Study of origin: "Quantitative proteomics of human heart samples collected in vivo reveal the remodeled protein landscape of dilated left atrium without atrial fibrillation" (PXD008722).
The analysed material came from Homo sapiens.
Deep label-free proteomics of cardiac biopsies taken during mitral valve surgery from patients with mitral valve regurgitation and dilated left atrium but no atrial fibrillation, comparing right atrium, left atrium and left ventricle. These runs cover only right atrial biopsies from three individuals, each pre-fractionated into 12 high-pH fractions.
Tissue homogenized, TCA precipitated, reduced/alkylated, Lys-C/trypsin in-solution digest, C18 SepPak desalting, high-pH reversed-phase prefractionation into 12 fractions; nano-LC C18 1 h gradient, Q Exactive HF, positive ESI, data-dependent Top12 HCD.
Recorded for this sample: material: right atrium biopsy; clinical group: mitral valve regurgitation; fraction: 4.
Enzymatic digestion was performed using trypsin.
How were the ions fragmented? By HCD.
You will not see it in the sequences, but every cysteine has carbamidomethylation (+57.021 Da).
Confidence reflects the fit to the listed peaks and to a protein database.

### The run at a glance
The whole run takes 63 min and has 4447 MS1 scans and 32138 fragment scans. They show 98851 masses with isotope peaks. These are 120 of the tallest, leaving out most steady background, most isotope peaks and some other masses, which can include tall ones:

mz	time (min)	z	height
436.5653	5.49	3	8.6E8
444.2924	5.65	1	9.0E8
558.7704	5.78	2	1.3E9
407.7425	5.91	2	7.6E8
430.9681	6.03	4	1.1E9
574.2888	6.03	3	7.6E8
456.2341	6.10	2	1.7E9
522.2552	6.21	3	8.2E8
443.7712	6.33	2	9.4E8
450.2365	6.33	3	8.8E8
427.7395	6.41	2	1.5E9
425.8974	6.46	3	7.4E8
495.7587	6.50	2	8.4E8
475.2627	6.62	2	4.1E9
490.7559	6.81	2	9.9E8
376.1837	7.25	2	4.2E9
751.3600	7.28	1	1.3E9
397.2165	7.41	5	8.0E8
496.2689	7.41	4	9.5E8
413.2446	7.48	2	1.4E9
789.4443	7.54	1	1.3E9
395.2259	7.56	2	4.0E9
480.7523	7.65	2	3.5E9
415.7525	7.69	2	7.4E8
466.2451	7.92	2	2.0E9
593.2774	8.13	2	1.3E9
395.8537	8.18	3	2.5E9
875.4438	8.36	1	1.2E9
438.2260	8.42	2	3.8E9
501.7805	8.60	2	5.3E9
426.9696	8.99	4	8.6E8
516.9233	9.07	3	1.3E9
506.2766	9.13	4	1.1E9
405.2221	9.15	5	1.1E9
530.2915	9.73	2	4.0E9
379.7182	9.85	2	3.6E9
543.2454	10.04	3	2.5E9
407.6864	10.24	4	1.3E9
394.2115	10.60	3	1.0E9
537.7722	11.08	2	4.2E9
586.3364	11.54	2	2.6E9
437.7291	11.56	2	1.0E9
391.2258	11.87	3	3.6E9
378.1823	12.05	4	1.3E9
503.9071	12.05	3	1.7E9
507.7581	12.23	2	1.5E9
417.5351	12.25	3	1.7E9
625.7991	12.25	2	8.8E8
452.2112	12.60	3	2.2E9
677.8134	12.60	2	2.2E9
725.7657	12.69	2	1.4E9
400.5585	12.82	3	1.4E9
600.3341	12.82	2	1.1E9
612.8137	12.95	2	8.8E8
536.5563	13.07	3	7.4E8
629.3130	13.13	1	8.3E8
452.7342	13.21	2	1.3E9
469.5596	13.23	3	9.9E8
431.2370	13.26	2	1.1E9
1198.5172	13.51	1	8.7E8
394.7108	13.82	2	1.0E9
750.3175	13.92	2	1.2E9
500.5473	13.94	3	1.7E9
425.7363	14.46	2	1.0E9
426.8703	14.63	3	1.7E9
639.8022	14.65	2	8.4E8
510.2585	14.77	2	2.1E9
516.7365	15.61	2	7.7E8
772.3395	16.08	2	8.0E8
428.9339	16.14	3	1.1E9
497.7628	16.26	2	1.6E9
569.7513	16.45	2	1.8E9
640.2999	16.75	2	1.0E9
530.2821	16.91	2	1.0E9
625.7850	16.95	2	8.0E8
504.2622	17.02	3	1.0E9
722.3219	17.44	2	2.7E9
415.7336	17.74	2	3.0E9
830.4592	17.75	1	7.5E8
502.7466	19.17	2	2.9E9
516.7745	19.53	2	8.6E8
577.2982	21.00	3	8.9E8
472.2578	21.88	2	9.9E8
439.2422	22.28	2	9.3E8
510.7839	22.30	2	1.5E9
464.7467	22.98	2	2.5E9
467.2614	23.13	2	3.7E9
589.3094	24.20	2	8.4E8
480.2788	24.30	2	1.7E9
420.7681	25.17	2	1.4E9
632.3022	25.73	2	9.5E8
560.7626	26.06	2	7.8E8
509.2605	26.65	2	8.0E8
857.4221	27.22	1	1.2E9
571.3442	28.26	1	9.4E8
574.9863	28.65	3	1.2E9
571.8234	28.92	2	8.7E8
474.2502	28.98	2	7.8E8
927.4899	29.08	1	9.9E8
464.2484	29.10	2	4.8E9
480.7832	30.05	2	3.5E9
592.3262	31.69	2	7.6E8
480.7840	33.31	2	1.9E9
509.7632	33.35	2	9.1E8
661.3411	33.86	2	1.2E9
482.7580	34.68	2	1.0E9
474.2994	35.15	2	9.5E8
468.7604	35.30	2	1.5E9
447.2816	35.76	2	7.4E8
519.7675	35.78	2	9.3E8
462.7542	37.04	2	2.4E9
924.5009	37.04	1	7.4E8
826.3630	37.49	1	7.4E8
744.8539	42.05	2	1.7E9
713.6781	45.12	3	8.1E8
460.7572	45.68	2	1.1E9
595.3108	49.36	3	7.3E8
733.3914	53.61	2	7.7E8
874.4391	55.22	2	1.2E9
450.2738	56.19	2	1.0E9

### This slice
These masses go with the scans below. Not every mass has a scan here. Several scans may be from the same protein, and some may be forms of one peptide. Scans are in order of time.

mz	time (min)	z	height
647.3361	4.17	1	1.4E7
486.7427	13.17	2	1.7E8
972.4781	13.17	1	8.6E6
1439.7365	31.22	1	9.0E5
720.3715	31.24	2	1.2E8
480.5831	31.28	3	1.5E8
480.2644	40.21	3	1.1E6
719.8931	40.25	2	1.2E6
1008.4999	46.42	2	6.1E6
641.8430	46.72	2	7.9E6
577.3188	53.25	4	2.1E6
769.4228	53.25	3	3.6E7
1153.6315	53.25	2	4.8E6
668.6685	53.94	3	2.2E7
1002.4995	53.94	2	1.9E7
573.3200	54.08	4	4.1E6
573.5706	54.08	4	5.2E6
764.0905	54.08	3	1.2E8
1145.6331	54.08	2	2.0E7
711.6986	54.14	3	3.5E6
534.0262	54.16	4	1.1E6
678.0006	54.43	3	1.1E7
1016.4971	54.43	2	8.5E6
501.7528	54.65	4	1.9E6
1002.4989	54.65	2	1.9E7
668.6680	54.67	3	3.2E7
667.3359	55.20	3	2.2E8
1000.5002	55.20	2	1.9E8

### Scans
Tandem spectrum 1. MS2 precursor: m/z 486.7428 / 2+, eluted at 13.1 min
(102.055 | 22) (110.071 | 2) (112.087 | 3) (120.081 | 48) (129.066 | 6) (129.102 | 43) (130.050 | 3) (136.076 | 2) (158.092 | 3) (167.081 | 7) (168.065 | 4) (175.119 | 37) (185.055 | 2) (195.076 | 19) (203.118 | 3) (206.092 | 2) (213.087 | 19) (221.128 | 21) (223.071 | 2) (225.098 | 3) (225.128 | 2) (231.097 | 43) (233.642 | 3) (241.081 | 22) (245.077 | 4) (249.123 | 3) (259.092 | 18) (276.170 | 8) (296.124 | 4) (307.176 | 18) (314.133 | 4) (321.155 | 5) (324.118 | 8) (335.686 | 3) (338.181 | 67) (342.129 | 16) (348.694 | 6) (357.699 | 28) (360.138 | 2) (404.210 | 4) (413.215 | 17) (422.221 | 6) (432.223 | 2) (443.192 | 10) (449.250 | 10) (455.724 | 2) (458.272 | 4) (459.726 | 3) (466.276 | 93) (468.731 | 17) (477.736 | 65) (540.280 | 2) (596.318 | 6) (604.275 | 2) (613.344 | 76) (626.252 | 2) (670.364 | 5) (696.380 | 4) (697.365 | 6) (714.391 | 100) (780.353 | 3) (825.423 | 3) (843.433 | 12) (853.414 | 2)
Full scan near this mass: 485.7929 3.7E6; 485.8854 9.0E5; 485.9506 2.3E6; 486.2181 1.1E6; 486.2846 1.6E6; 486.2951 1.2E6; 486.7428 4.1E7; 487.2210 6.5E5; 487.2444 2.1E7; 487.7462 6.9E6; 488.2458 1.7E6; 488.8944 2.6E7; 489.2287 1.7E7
Explained peaks: 714.391 = y5 | 466.276 = y3 | 613.344 = y4 | 338.181 = y2 | 477.736 = precursor-H2O++ | 120.081 = F immonium | 231.097 = a2 | 175.119 = y1 | 357.699 = y5++ | 102.055 = a1 | 241.081 = b2-H2O | 221.128 = int. TF-CO | 259.092 = b2 | 307.176 = y4++ | 413.215 = y6-H2O++ | 342.129 = b3-H2O | 843.433 = y6 | 449.250 = y3-NH3 | 276.170 = int. FK | 697.365 = y5-NH3 | 422.221 = y6++ | 348.694 = y5-H2O++ | 596.318 = y4-NH3 | 321.155 = y2-NH3 | 696.380 = y5-H2O | 249.123 = int. TF | 158.092 = y1-NH3 | 825.423 = y6-H2O | 780.353 = b6-H2O | 112.087 = R-NH3 immonium | 360.138 = b3 | 540.280 = int. TFKY | 136.076 = Y immonium
Candidates:
#1 EETFKYR | 99%
From: Myosin-binding protein C, cardiac-type (MYBPC3, Q14896)

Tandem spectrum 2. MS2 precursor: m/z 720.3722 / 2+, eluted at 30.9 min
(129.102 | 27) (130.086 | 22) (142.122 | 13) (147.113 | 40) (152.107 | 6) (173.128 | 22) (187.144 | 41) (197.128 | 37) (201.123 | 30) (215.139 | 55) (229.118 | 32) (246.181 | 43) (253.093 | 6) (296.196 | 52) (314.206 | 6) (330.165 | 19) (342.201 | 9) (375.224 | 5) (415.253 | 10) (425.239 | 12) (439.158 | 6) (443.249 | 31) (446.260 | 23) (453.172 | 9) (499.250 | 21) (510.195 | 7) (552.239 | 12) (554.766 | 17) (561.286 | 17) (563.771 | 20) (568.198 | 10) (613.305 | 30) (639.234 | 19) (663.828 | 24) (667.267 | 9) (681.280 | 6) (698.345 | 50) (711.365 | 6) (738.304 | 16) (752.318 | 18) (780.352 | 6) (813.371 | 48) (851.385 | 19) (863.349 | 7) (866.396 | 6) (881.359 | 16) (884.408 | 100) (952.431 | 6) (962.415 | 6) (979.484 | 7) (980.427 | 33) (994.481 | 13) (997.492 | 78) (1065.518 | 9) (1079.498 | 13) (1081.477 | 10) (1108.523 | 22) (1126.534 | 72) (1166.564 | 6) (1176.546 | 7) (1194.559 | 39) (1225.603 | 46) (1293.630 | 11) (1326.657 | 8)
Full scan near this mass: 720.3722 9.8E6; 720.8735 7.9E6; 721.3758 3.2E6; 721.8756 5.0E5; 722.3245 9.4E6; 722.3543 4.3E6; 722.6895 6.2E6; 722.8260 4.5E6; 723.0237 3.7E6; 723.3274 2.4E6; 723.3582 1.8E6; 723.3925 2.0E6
Explained peaks: 884.408 = y8 | 997.492 = y9 | 1126.534 = y10 | 215.139 = b2 | 296.196 = b3-H2O | 698.345 = y6 | 813.371 = y7 | 1225.603 = y11 | 246.181 = y2 | 187.144 = a2 | 147.113 = y1 | 1194.559 = b11 | 197.128 = b2-H2O | 229.118 = int. VE | 443.249 = b4 | 201.123 = int. TV | 613.305 = y11++ | 129.102 = y1-H2O | 663.828 = y12++ | 446.260 = y4 | 1108.523 = y10-H2O | 130.086 = y1-NH3 | 173.128 = int. TV-CO | 499.250 = y9++ | 563.771 = y10++ | 330.165 = int. TVE | 554.766 = y10-H2O++ | 561.286 = y5 | 994.481 = b9 | 425.239 = b4-H2O | 1293.630 = b12 | 415.253 = a4 | 453.172 = int. HDAE | 1065.518 = b10 | 342.201 = int. VEL | 1326.657 = y12 | 1176.546 = b11-H2O | 979.484 = y9-H2O | 711.365 = precursor-H2O++ | 866.396 = y8-H2O | 253.093 = int. DH | 1166.564 = a11 | 314.206 = b3 | 439.158 = int. ADHD | 375.224 = y3
Candidates:
#1 LTVELADHDAEVK | 99%
From: Myosin-binding protein C, cardiac-type (MYBPC3, Q14896)

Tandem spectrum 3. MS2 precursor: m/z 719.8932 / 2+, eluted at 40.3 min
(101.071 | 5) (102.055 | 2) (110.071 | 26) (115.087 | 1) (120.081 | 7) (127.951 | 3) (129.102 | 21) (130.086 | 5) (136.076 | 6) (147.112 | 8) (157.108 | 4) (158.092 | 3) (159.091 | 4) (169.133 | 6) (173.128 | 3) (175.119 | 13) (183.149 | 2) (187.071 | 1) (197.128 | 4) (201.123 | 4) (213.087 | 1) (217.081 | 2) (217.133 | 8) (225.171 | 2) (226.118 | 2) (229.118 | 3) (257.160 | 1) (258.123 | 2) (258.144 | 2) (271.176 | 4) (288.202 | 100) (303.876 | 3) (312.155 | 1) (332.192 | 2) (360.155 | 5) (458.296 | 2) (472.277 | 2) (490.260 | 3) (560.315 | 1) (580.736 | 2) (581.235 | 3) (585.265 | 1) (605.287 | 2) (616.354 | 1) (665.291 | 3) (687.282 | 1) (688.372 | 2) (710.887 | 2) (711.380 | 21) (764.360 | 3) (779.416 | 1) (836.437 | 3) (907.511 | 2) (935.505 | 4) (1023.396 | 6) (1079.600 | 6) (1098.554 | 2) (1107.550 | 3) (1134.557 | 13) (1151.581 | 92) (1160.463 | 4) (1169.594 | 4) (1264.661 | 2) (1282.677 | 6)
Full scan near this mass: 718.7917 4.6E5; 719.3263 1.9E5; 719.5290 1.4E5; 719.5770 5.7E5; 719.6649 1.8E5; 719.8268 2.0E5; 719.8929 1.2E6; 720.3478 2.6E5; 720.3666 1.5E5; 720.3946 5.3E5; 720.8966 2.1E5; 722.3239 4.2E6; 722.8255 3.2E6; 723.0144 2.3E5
Explained peaks: 288.202 = y2 | 1151.581 = b10 | 711.380 = precursor-NH3++ | 175.119 = y1 | 1134.557 = b10-NH3 | 120.081 = F immonium | 1282.677 = y11 | 136.076 = Y immonium | 101.071 = Q immonium | 201.123 = int. VT | 271.176 = y2-NH3 | 157.108 = y1-H2O | 1169.594 = y10 | 935.505 = b8 | 229.118 = int. DL | 836.437 = b7 | 158.092 = y1-NH3 | 173.128 = int. VT-CO | 258.144 = int. GVT | 710.887 = precursor-H2O++ | 1264.661 = b11 | 217.081 = int. TD | 907.511 = a8 | 1098.554 = y9 | 779.416 = b6 | 616.354 = b5
Candidates:
#1 RIAFQYGVTDLR | 99%
From: Myosin-binding protein C, cardiac-type (MYBPC3, Q14896)

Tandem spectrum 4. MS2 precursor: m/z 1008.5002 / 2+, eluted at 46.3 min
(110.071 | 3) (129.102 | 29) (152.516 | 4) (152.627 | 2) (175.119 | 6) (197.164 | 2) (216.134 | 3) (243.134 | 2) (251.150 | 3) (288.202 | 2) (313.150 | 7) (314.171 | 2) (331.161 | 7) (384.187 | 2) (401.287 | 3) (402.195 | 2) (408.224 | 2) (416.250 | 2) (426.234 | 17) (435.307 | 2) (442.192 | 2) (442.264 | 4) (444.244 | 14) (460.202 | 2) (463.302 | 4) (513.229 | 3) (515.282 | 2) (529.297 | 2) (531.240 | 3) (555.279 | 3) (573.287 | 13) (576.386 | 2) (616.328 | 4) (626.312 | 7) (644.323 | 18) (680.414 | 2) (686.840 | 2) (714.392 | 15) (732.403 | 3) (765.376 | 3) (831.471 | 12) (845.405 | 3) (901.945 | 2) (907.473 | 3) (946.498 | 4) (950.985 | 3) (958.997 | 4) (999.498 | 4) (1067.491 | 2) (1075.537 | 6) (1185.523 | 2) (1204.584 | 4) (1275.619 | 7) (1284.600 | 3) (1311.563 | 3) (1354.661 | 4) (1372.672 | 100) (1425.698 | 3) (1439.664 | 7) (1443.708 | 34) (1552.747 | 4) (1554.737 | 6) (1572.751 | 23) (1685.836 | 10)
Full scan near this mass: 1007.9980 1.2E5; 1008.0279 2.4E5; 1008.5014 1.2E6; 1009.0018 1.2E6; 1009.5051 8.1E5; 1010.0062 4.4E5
Explained peaks: 1372.672 = y11 | 1443.708 = y12 | 1572.751 = y13 | 644.323 = b6 | 426.234 = b4-H2O | 714.392 = y5-H2O | 444.244 = b4 | 573.287 = b5 | 831.471 = y6 | 1685.836 = y14 | 313.150 = b3-H2O | 331.161 = b3 | 626.312 = b6-H2O | 1275.619 = y10 | 1075.537 = y8 | 1554.737 = y13-H2O | 175.119 = y1 | 946.498 = y7 | 442.264 = int. KLEA | 1204.584 = y9 | 616.328 = a6 | 1354.661 = y11-H2O | 999.498 = precursor-H2O++ | 732.403 = y5 | 555.279 = b5-H2O | 401.287 = y3 | 950.985 = y16++ | 907.473 = y15++ | 216.134 = int. SK | 1425.698 = y12-H2O | 1284.600 = b12 | 243.134 = int. LE | 314.171 = int. LEA | 416.250 = a4 | 686.840 = y11++ | 288.202 = y2 | 1185.523 = b11
Candidates:
#1 DSKLEAPAEEDVW[Oxidation]EILR | 70%
From: Myosin-binding protein C, cardiac-type (MYBPC3, Q14896), if the peptide is right

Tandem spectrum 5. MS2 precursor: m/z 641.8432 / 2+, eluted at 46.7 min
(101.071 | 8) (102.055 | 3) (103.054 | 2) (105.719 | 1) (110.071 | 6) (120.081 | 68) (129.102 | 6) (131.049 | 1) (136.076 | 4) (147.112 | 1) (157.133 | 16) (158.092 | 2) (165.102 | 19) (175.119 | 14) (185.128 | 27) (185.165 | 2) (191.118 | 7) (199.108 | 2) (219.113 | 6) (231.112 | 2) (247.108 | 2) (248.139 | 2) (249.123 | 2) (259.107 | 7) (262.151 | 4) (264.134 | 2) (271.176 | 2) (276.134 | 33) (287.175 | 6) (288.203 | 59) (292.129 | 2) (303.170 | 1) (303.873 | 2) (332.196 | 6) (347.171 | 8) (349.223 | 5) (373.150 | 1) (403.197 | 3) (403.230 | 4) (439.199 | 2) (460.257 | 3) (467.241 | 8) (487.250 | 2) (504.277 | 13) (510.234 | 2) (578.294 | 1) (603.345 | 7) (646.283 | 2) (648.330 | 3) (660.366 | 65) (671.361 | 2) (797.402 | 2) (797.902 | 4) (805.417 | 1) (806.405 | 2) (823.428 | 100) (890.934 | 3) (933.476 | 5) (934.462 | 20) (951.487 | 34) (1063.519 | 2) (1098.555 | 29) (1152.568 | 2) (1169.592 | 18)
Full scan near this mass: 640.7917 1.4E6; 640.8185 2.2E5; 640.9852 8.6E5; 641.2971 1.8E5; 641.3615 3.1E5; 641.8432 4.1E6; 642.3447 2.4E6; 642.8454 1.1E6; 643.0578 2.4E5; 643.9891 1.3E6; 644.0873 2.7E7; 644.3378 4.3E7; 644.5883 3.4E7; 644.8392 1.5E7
Compared with scan 3, the neutral mass is about 156.10 Da lighter. Recurring here: that scan's y1, y2, y9 and y10. Shifted by that mass: scan 3's b5 to 460.257 (b4 here).
Explained peaks: 823.428 = y7 | 120.081 = F immonium | 660.366 = y6 | 288.203 = y2 | 951.487 = y8 | 276.134 = int. FQ | 1098.555 = y9 | 185.128 = b2 | 934.462 = y8-NH3 | 1169.592 = y10 | 157.133 = a2 | 175.119 = y1 | 504.277 = y4 | 347.171 = int. AFQ | 467.241 = y8-H2O++ | 101.071 = Q immonium | 191.118 = int. AF-CO | 603.345 = y5 | 332.196 = b3 | 219.113 = int. AF | 933.476 = y8-H2O | 136.076 = Y immonium | 403.230 = y3 | 460.257 = b4 | 271.176 = y2-NH3 | 264.134 = int. QY-CO | 158.092 = y1-NH3 | 439.199 = int. FQY | 806.405 = y7-NH3 | 292.129 = int. QY | 510.234 = int. AFQY | 487.250 = y4-NH3 | 1152.568 = y10-NH3 | 248.139 = int. FQ-CO | 805.417 = y7-H2O
Candidates:
#1 IAFQYGVTDLR | 99%
From: Myosin-binding protein C, cardiac-type (MYBPC3, Q14896)

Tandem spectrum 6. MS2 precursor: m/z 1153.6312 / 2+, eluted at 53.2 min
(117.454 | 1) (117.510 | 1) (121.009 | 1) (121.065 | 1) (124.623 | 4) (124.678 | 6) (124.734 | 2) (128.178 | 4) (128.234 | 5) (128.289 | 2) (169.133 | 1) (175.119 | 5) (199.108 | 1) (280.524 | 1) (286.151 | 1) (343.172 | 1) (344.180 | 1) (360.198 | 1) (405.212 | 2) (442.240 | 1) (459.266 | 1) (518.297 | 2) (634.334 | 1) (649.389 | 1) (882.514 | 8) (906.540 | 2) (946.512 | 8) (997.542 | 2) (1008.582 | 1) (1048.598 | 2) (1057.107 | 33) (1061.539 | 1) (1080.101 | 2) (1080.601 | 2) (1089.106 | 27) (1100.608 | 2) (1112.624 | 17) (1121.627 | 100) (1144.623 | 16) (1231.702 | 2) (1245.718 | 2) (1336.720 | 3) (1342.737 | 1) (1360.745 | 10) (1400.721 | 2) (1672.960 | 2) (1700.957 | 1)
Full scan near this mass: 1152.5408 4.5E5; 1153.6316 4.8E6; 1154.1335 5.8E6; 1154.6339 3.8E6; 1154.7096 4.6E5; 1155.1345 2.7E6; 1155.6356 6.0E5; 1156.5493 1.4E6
Explained peaks: 1121.627 = precursor-CH4SO++ | 1057.107 = y19-CH4SO++ | 1089.106 = y19++ | 1144.623 = precursor-H2O++ | 1360.745 = b12 | 882.514 = y8-CH4SO | 946.512 = y8 | 175.119 = y1 | 1336.720 = y12-CH4SO | 1672.960 = a15 | 1400.721 = y12 | 1080.601 = y19-NH3++ | 518.297 = b5-H2O | 906.540 = b8 | 405.212 = b4-H2O | 1245.718 = b11 | 997.542 = y9-CH4SO | 1080.101 = y19-H2O++ | 1061.539 = y9 | 459.266 = y4 | 360.198 = y3 | 343.172 = y3-NH3 | 1342.737 = b12-H2O | 442.240 = y4-NH3 | 286.151 = y2-NH3 | 649.389 = b6 | 199.108 = a2 | 1700.957 = b15
Candidates:
#1 EPPVLITRPLEDQLVM[Oxidation]VGQR | 90%
From: Myosin-binding protein C, cardiac-type (MYBPC3, Q14896)

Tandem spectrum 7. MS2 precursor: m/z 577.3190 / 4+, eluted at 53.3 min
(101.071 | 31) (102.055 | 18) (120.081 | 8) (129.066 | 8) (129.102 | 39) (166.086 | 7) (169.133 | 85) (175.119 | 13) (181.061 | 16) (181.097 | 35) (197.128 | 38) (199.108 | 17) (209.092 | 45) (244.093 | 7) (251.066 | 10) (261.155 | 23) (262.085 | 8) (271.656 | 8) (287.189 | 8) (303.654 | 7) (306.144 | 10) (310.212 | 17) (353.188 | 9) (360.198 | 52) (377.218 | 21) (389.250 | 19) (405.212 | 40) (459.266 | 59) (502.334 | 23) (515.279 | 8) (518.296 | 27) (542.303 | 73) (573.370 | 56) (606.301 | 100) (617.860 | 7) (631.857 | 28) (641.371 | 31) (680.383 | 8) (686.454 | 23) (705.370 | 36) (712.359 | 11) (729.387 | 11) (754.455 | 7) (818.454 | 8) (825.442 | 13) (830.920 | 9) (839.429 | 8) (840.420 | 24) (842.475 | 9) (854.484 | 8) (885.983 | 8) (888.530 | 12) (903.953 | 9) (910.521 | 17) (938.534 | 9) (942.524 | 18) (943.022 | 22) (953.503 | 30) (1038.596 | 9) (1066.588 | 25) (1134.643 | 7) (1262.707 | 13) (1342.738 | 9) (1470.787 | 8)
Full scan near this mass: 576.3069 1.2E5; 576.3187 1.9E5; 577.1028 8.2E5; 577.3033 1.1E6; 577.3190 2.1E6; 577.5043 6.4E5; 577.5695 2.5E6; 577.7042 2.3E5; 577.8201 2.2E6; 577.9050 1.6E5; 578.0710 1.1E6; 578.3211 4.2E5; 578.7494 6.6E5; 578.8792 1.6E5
Same neutral mass as scan 6, at another charge and at about the same time. The peaks in common include scan 6's y1, y3 and y4.
Explained peaks: 606.301 = y5 | 542.303 = y5-CH4SO | 459.266 = y4 | 360.198 = y3 | 209.092 = b2-H2O | 405.212 = b4-H2O | 705.370 = y6 | 101.071 = Q immonium | 641.371 = y6-CH4SO | 518.296 = b5-H2O | 943.022 = y16++ M+1 | 102.055 = a1 | 942.524 = y16++ | 310.212 = int. PVL | 910.521 = y16-CH4SO++ | 199.108 = a2 | 175.119 = y1 | 888.530 = b8-H2O | 306.144 = b3-H2O | 842.475 = b15-NH3++ | 353.188 = y6++ | 1342.738 = b12-H2O | 885.983 = y15++ | 1470.787 = b13-H2O | 818.454 = y7 | 271.656 = y5-CH4SO++ | 303.654 = y5++ | 754.455 = y7-CH4SO
Candidates:
#1 EPPVLITRPLEDQLVM[Oxidation]VGQR | 90%
From: Myosin-binding protein C, cardiac-type (MYBPC3, Q14896)

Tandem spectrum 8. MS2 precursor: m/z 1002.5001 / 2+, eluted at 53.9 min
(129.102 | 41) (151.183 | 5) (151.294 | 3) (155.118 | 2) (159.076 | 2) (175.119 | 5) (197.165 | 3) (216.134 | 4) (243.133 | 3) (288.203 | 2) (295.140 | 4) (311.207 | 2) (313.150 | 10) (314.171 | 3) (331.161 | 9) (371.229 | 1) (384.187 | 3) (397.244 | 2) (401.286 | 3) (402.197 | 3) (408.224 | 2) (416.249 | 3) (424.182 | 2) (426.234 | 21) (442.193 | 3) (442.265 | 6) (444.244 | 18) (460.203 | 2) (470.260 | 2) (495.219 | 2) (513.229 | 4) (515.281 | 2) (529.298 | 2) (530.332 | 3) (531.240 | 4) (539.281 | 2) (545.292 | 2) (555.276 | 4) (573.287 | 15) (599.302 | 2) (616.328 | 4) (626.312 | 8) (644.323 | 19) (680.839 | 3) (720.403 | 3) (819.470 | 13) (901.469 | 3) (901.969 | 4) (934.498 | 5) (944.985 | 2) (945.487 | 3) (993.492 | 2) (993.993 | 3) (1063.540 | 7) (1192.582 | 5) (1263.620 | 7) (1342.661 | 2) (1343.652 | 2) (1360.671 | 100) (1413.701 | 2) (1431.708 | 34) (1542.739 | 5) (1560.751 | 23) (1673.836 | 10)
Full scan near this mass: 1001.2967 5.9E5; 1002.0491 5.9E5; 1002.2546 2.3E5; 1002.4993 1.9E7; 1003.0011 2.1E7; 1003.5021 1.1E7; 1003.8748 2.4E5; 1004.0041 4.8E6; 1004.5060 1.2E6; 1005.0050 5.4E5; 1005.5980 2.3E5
Explained peaks: 1360.671 = y11 | 1431.708 = y12 | 1560.751 = y13 | 426.234 = b4-H2O | 644.323 = b6 | 444.244 = b4 | 573.287 = b5 | 819.470 = y6 | 313.150 = b3-H2O | 1673.836 = y14 | 331.161 = b3 | 626.312 = b6-H2O | 1063.540 = y8 | 1263.620 = y10 | 442.265 = int. KLEA | 934.498 = y7 | 1542.739 = y13-H2O | 1192.582 = y9 | 175.119 = y1 | 555.276 = b5-H2O | 616.328 = a6 | 216.134 = int. SK | 901.969 = y15++ M+1 | 530.332 = y4 | 401.286 = y3 | 901.469 = y15++ | 314.171 = int. LEA | 993.993 = precursor-NH3++ | 243.133 = int. LE | 680.839 = y11++ | 416.249 = a4 | 720.403 = y5 | 945.487 = y16++ M+1 | 545.292 = a5 | 1343.652 = y11-NH3 | 288.203 = y2 | 944.985 = y16++ | 993.492 = precursor-H2O++ | 1413.701 = y12-H2O | 1342.661 = y11-H2O | 371.229 = int. KLE
Candidates:
#1 DSKLEAPAEEDVW[Trp->Kynurenin]EILR | 90%
From: Myosin-binding protein C, cardiac-type (MYBPC3, Q14896)

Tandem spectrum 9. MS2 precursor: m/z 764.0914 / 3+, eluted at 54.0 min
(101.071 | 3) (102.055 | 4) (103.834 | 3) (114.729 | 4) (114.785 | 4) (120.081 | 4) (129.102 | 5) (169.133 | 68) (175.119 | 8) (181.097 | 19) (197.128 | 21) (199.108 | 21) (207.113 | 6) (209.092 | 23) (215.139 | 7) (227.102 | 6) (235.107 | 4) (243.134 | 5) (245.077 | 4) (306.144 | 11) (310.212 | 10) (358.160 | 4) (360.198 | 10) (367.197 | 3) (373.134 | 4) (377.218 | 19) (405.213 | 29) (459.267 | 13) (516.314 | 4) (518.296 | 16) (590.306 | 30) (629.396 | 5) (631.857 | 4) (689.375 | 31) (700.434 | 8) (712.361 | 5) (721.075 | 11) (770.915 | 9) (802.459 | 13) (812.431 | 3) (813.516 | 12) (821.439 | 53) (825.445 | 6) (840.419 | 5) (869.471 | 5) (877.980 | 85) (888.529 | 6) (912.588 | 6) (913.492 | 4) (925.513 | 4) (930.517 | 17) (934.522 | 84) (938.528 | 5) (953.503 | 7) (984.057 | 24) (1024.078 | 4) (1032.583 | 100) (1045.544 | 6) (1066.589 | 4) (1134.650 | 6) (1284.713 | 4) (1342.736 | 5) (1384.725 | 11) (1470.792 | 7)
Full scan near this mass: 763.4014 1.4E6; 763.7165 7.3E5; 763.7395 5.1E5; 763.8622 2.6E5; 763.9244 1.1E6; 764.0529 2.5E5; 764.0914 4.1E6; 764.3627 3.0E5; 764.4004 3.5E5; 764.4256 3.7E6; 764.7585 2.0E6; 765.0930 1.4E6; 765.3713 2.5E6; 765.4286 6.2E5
Compared with scan 7, the neutral mass is about 15.99 Da lighter. Recurring here: scan 7's y1, y3 and y4. Moved by the same mass, divided by the ion's charge: that scan's y5 to 590.306, y6 to 689.375, y7 to 802.459, y15++ to 877.980, y16++ to 934.522.
Explained peaks: 1032.583 = y18++ | 877.980 = y15++ | 934.522 = y16++ | 169.133 = int. PV-CO | 821.439 = y14++ | 689.375 = y6 | 590.306 = y5 | 405.213 = b4-H2O | 984.057 = y17++ | 209.092 = b2-H2O | 197.128 = int. PV | 199.108 = a2 | 930.517 = y8 | 518.296 = b5-H2O | 802.459 = y7 | 459.267 = y4 | 306.144 = b3-H2O | 1384.725 = y12 | 721.075 = y19+++ | 360.198 = y3 | 310.212 = int. PVL | 770.915 = y13++ | 175.119 = y1 | 1470.792 = b13-H2O | 215.139 = int. IT | 227.102 = b2 | 1045.544 = y9 | 888.529 = b8-H2O | 869.471 = y15-NH3++ | 1342.736 = b12-H2O | 243.134 = int. LE | 925.513 = y16-H2O++ | 102.055 = a1 | 1024.078 = y18-NH3++ | 913.492 = y8-NH3 | 373.134 = int. EDQ | 358.160 = int. LED | 245.077 = int. ED | 101.071 = Q immonium | 812.431 = y14-H2O++
Candidates:
#1 EPPVLITRPLEDQLVMVGQR | 99%
From: Myosin-binding protein C, cardiac-type (MYBPC3, Q14896)

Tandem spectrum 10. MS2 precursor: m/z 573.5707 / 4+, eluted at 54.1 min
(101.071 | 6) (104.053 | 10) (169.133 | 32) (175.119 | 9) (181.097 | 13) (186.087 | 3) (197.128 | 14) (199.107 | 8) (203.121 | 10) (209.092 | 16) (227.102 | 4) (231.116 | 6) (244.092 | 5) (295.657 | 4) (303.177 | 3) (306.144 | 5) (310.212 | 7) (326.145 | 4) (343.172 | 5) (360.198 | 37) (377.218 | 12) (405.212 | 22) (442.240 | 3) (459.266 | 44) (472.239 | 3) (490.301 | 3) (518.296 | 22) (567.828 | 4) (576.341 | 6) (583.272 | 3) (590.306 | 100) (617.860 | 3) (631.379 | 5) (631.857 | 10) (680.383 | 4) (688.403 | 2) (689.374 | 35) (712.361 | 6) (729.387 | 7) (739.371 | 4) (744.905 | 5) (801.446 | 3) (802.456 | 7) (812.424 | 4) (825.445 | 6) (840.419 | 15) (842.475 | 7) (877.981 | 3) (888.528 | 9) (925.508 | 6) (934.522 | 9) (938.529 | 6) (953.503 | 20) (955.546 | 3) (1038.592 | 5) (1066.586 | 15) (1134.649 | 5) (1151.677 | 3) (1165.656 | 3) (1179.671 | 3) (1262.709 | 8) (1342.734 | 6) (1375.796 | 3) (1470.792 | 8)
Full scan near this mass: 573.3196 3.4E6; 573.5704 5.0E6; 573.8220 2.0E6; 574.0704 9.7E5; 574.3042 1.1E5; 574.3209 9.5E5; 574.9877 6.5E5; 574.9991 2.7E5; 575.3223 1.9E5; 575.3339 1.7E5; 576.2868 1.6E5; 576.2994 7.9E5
Explained peaks: 590.306 = y5 | 459.266 = y4 | 360.198 = y3 | 689.374 = y6 | 169.133 = int. PV-CO | 405.212 = b4-H2O | 518.296 = b5-H2O | 209.092 = b2-H2O | 197.128 = int. PV | 203.121 = int. VM-CO | 104.053 = M immonium | 175.119 = y1 | 888.528 = b8-H2O | 934.522 = y16++ | 199.107 = a2 | 1470.792 = b13-H2O | 310.212 = int. PVL | 802.456 = y7 | 842.475 = b15-NH3++ | 1342.734 = b12-H2O | 101.071 = Q immonium | 231.116 = int. VM | 343.172 = y3-NH3 | 631.379 = b6-H2O | 244.092 = int. DQ | 306.144 = b3-H2O | 744.905 = b13++ | 227.102 = b2 | 295.657 = y5++ | 877.981 = y15++ | 583.272 = int. PLEDQ | 186.087 = int. GQ | 801.446 = b14++ | 442.240 = y4-NH3 | 303.177 = y2
Candidates:
#1 EPPVLITRPLEDQLVMVGQR isolated at M+1 | 99%
From: Myosin-binding protein C, cardiac-type (MYBPC3, Q14896)

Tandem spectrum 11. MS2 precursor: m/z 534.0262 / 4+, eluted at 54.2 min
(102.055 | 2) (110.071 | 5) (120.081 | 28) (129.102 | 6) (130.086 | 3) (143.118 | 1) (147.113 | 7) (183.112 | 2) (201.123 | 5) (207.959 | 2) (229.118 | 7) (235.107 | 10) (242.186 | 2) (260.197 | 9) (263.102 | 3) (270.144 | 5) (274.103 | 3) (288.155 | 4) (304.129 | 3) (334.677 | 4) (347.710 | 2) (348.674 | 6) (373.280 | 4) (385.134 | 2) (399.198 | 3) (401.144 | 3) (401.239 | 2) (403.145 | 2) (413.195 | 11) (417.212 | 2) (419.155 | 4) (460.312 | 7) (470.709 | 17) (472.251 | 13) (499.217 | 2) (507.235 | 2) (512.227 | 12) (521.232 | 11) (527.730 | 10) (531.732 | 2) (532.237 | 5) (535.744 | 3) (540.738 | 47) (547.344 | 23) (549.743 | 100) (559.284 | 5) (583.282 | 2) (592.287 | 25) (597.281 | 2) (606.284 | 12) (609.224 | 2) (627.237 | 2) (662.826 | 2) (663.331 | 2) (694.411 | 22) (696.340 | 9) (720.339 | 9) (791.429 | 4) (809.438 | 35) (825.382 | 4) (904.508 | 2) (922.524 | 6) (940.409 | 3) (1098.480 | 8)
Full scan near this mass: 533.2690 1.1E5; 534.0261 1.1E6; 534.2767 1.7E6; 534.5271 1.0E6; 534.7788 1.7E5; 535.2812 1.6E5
Explained peaks: 549.743 = b10++ | 540.738 = b10-H2O++ | 809.438 = y7 | 120.081 = F immonium | 547.344 = y5 | 694.411 = y6 | 470.709 = b8++ | 472.251 = b4 | 606.284 = b11++ | 512.227 = b9-H2O++ | 413.195 = b7++ | 521.232 = b9++ | 235.107 = int. FS | 720.339 = b13++ | 696.340 = b6 | 260.197 = y2 | 1098.480 = b10 | 460.312 = y4 | 229.118 = int. LD | 147.113 = y1 | 922.524 = y8 | 348.674 = b6++ | 129.102 = y1-H2O | 201.123 = int. IS | 110.071 = H immonium | 270.144 = int. SSL-H2O | 559.284 = b5 | 825.382 = b7 | 373.280 = y3 | 288.155 = int. SSL | 791.429 = y7-H2O | 130.086 = y1-NH3 | 940.409 = b8 | 263.102 = int. DF | 274.103 = int. DTG | 663.331 = b12++ M+1 | 662.826 = b12++ | 102.055 = E immonium | 183.112 = int. IS-H2O | 347.710 = y6++ | 597.281 = b11-H2O++ | 242.186 = y2-H2O | 403.145 = int. EDTG | 904.508 = y8-H2O | 401.239 = int. SSLL
Candidates:
#1 RISDSHEDTGILDFSSLLK | 99%
From: Myosin-binding protein C, cardiac-type (MYBPC3, Q14896)

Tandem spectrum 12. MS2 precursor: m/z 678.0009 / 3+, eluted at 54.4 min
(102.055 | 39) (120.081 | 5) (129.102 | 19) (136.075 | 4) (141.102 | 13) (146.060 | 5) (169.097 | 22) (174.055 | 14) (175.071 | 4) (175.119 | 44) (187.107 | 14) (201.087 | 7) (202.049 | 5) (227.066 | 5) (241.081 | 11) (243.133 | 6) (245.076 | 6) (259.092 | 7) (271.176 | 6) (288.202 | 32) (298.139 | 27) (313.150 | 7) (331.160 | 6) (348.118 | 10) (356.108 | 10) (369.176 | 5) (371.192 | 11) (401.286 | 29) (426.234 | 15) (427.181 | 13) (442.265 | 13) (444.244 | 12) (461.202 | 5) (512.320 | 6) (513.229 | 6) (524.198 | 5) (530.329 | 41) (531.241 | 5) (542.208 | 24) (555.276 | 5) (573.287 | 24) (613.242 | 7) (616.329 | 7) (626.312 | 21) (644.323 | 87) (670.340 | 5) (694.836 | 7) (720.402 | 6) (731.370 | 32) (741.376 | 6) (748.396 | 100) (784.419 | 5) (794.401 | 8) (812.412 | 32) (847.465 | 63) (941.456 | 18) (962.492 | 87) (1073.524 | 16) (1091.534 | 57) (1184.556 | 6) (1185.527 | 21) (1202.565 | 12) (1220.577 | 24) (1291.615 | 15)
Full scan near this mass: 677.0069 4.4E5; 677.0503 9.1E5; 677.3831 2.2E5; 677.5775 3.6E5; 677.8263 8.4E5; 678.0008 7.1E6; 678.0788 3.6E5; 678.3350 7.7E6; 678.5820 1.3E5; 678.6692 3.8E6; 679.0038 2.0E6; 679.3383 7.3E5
Compared with scan 8, this peptide measures about 28.00 Da heavier. Recurring here: scan 8's b3, b4, b5, b6, y1, y2, y3 and y4. Moved by the same mass: scan 8's y5 to 748.396, y6 to 847.465, y7 to 962.492, y8 to 1091.534, y9 to 1220.577.
Explained peaks: 748.396 = y5 | 644.323 = b6 | 962.492 = y7 | 847.465 = y6 | 1091.534 = y8 | 175.119 = y1 | 530.329 = y4 | 102.055 = E immonium | 288.202 = y2 | 812.412 = b8 | 731.370 = y5-NH3 | 401.286 = y3 | 298.139 = int. EAP | 573.287 = b5 | 542.208 = int. PAEED | 1220.577 = y9 | 169.097 = int. AP | 626.312 = b6-H2O | 1185.527 = b11 | 941.456 = b9 | 1073.524 = y8-H2O | 1291.615 = y10 | 426.234 = b4-H2O | 442.265 = int. KLEA | 141.102 = int. AP-CO | 427.181 = int. PAEE | 1202.565 = y9-H2O | 444.244 = b4 | 241.081 = int. EE-H2O | 371.192 = b7++ | 348.118 = int. W[Dioxidation]E | 794.401 = b8-H2O | 694.836 = y11++ | 259.092 = int. EE | 201.087 = int. EA | 313.150 = b3-H2O | 616.329 = a6 | 331.160 = b3 | 245.076 = int. ED | 741.376 = b7 | 512.320 = y4-H2O | 271.176 = y2-NH3 | 243.133 = int. LE | 369.176 = int. EAPA | 227.066 = int. ED-H2O | 784.419 = a8 | 461.202 = int. W[Dioxidation]EI | 555.276 = b5-H2O | 175.071 = a2
Candidates:
#1 DSKLEAPAEEDVW[Dioxidation]EILR | 90%
From: Myosin-binding protein C, cardiac-type (MYBPC3, Q14896)

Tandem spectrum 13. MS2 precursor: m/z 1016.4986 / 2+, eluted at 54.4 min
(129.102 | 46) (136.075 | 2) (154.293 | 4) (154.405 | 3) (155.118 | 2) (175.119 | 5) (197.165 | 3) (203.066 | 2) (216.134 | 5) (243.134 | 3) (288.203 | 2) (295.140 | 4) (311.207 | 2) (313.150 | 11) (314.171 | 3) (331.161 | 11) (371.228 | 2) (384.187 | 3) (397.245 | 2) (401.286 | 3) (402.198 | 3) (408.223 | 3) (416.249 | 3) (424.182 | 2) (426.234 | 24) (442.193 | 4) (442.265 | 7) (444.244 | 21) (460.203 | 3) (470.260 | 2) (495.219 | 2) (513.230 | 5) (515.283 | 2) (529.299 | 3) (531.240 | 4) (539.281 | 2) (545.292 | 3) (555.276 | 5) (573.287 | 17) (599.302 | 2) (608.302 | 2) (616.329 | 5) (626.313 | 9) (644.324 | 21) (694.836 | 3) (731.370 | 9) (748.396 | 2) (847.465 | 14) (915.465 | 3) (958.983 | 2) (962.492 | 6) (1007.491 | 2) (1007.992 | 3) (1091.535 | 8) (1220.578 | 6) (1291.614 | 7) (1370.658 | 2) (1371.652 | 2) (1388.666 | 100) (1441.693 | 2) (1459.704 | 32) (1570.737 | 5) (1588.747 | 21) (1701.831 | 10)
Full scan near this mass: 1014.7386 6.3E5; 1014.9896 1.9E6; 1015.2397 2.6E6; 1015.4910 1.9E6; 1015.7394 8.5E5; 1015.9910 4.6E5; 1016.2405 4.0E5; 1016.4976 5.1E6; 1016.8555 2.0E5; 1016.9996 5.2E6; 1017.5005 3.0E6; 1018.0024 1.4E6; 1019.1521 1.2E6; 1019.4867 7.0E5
Same neutral mass as scan 12, in a different charge state and at about the same time. The peaks in common include that scan's y3, y5, y6, y7, y8, y9, y10 and y11++.
Explained peaks: 1388.666 = y11 | 1459.704 = y12 | 426.234 = b4-H2O | 1588.747 = y13 | 444.244 = b4 | 644.324 = b6 | 573.287 = b5 | 847.465 = y6 | 313.150 = b3-H2O | 331.161 = b3 | 1701.831 = y14 | 731.370 = y5-NH3 | 626.313 = b6-H2O | 1091.535 = y8 | 442.265 = int. KLEA | 1291.614 = y10 | 1220.578 = y9 | 962.492 = y7 | 175.119 = y1 | 216.134 = int. SK | 555.276 = b5-H2O | 616.329 = a6 | 1570.737 = y13-H2O | 401.286 = y3 | 694.836 = y11++ | 915.465 = y15++ | 416.249 = a4 | 243.134 = int. LE | 314.171 = int. LEA | 545.292 = a5 | 1007.992 = precursor-H2O++ M+1 | 748.396 = y5 | 288.203 = y2 | 958.983 = y16++ | 1371.652 = y11-NH3 | 1007.491 = precursor-H2O++ | 1370.658 = y11-H2O | 1441.693 = y12-H2O | 371.228 = int. KLE | 203.066 = b2
Candidates:
#1 DSKLEAPAEEDVW[Dioxidation]EILR | 80%
From: Myosin-binding protein C, cardiac-type (MYBPC3, Q14896), if the peptide is right

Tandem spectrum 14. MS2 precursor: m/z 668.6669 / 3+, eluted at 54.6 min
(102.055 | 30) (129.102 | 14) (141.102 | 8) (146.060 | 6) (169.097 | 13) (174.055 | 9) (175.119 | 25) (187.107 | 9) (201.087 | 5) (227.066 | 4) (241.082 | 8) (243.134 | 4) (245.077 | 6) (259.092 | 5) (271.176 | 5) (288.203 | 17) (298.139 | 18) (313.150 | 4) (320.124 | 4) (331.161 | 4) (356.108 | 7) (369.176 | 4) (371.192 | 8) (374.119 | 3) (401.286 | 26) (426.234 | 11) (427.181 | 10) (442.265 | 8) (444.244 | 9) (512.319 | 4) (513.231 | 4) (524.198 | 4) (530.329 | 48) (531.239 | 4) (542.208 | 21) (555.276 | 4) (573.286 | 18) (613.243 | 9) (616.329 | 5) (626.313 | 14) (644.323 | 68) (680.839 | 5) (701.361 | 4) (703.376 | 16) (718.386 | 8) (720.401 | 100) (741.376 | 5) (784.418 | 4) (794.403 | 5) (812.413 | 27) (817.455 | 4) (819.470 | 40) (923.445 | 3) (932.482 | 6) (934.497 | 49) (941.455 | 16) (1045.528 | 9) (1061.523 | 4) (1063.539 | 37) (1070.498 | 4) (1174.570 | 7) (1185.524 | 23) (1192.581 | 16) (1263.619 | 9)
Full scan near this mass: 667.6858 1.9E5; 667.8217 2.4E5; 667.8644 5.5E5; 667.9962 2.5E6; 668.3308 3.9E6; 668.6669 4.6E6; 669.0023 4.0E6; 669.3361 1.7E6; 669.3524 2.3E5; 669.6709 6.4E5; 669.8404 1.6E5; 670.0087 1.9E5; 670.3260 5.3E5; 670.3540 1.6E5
The same neutral mass as scan 8, in a different charge state. Shared peaks include scan 8's y4, y5, y6, y7, y8, y9, y10 and y11++.
Explained peaks: 720.401 = y5 | 644.323 = b6 | 934.497 = y7 | 530.329 = y4 | 819.470 = y6 | 1063.539 = y8 | 102.055 = E immonium | 812.413 = b8 | 401.286 = y3 | 175.119 = y1 | 1185.524 = b11 | 542.208 = int. PAEED | 573.286 = b5 | 298.139 = int. EAP | 288.203 = y2 | 703.376 = y5-NH3 | 1192.581 = y9 | 941.455 = b9 | 626.313 = b6-H2O | 169.097 = int. AP | 426.234 = b4-H2O | 427.181 = int. PAEE | 1263.619 = y10 | 1045.528 = y8-H2O | 444.244 = b4 | 141.102 = int. AP-CO | 442.265 = int. KLEA | 371.192 = b7++ | 241.082 = int. EE-H2O | 1174.570 = y9-H2O | 356.108 = int. EED-H2O | 245.077 = int. ED | 794.403 = b8-H2O | 680.839 = y11++ | 271.176 = y2-NH3 | 616.329 = a6 | 259.092 = int. EE | 201.087 = int. EA | 741.376 = b7 | 331.161 = b3 | 227.066 = int. ED-H2O | 555.276 = b5-H2O | 369.176 = int. EAPA | 1070.498 = b10 | 784.418 = a8 | 512.319 = y4-H2O | 313.150 = b3-H2O | 243.134 = int. LE | 320.124 = int. W[Trp->Kynurenin]E | 923.445 = b9-H2O | 374.119 = int. EED
Candidates:
#1 DSKLEAPAEEDVW[Trp->Kynurenin]EILR | 90%
From: Myosin-binding protein C, cardiac-type (MYBPC3, Q14896)

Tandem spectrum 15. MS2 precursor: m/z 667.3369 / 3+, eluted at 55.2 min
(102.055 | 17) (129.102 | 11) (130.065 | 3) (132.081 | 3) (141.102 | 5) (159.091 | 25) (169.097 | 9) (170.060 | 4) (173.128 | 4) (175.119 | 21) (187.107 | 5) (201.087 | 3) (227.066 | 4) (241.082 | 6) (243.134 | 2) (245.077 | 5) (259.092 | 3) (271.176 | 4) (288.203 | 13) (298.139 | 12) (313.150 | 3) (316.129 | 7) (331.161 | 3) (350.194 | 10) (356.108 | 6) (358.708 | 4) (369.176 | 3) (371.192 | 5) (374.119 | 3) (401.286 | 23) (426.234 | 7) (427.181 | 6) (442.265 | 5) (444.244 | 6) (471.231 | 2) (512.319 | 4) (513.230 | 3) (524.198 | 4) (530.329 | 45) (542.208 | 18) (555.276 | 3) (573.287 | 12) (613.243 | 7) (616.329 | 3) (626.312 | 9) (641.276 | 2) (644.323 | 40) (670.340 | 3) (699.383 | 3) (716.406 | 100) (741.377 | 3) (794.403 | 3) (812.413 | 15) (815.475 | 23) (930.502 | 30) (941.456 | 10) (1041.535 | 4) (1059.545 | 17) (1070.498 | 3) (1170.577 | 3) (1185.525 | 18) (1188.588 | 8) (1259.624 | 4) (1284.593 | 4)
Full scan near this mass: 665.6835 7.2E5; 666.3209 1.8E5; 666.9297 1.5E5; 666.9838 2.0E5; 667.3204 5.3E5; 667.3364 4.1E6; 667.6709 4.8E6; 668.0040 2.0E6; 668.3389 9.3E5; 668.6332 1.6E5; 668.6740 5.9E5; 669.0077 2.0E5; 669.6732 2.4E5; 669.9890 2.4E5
Relative to scan 14, this peptide measures about 3.99 Da lighter. Shared peaks include scan 14's b8, b9, b10, b11, y1, y2, y3 and y4. Shifted by that mass: scan 14's y5 to 716.406, y6 to 815.475, y7 to 930.502, y8 to 1059.545, y9 to 1188.588.
Explained peaks: 716.406 = y5 | 530.329 = y4 | 644.323 = b6 | 930.502 = y7 | 159.091 = W immonium | 815.475 = y6 | 401.286 = y3 | 175.119 = y1 | 542.208 = int. PAEED | 1185.525 = b11 | 1059.545 = y8 | 102.055 = E immonium | 812.413 = b8 | 288.203 = y2 | 573.287 = b5 | 298.139 = int. EAP | 941.456 = b9 | 350.194 = y5-NH3++ | 626.312 = b6-H2O | 169.097 = int. AP | 1188.588 = y9 | 426.234 = b4-H2O | 316.129 = int. WE | 427.181 = int. PAEE | 444.244 = b4 | 241.082 = int. EE-H2O | 356.108 = int. EED-H2O | 371.192 = b7++ | 442.265 = int. KLEA | 245.077 = int. ED | 141.102 = int. AP-CO | 1259.624 = y10 | 271.176 = y2-NH3 | 1284.593 = b12 | 227.066 = int. ED-H2O | 1041.535 = y8-H2O | 512.319 = y4-H2O | 358.708 = y5++ | 259.092 = int. EE | 374.119 = int. EED | 1170.577 = y9-H2O | 201.087 = int. EA | 616.329 = a6 | 313.150 = b3-H2O | 741.377 = b7 | 555.276 = b5-H2O | 369.176 = int. EAPA | 794.403 = b8-H2O | 331.161 = b3 | 699.383 = y5-NH3 | 1070.498 = b10 | 243.134 = int. LE | 641.276 = int. PAEEDV | 471.231 = b9++
Candidates:
#1 DSKLEAPAEEDVWEILR | 99%
From: Myosin-binding protein C, cardiac-type (MYBPC3, Q14896)

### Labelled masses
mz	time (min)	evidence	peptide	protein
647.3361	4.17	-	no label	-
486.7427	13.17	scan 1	EETFKYR	MYBPC3
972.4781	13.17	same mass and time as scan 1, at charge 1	EETFKYR	MYBPC3
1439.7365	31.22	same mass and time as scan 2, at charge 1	LTVELADHDAEVK	MYBPC3
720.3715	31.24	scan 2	LTVELADHDAEVK	MYBPC3
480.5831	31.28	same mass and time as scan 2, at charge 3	LTVELADHDAEVK	MYBPC3
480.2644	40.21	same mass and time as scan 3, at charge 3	RIAFQYGVTDLR	MYBPC3
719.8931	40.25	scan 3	RIAFQYGVTDLR	MYBPC3
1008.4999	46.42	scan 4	DSKLEAPAEEDVW[Oxidation]EILR (uncertain)	MYBPC3, if the peptide is right
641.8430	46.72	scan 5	IAFQYGVTDLR	MYBPC3
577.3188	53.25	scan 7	EPPVLITRPLEDQLVM[Oxidation]VGQR	MYBPC3
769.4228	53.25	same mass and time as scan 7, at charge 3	EPPVLITRPLEDQLVM[Oxidation]VGQR	MYBPC3
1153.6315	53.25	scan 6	EPPVLITRPLEDQLVM[Oxidation]VGQR	MYBPC3
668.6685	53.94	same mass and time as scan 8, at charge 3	DSKLEAPAEEDVW[Trp->Kynurenin]EILR	MYBPC3
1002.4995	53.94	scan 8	DSKLEAPAEEDVW[Trp->Kynurenin]EILR	MYBPC3
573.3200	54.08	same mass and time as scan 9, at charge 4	EPPVLITRPLEDQLVMVGQR	MYBPC3
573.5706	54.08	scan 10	EPPVLITRPLEDQLVMVGQR isolated at M+1	MYBPC3
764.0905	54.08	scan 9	EPPVLITRPLEDQLVMVGQR	MYBPC3
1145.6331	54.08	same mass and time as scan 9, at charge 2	EPPVLITRPLEDQLVMVGQR	MYBPC3
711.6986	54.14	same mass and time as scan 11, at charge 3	RISDSHEDTGILDFSSLLK	MYBPC3
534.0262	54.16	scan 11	RISDSHEDTGILDFSSLLK	MYBPC3
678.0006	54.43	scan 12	DSKLEAPAEEDVW[Dioxidation]EILR	MYBPC3
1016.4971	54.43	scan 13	DSKLEAPAEEDVW[Dioxidation]EILR (uncertain)	MYBPC3, if the peptide is right
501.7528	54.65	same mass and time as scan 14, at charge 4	DSKLEAPAEEDVW[Trp->Kynurenin]EILR	MYBPC3
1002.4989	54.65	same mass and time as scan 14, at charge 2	DSKLEAPAEEDVW[Trp->Kynurenin]EILR	MYBPC3
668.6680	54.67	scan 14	DSKLEAPAEEDVW[Trp->Kynurenin]EILR	MYBPC3
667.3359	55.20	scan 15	DSKLEAPAEEDVWEILR	MYBPC3
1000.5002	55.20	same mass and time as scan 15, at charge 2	DSKLEAPAEEDVWEILR	MYBPC3

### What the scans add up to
- Scans 1, 2, 3, 5, 6, 7, 8, 9, 10, 11, 12, 14 and 15: 7 peptides of Myosin-binding protein C, cardiac-type (MYBPC3, Q14896). These scans cover residues 282-300, 310-326, 335-346, 383-395, 451-470 and 496-502 of its 1274 residues. Scans 4 and 13 may belong here too.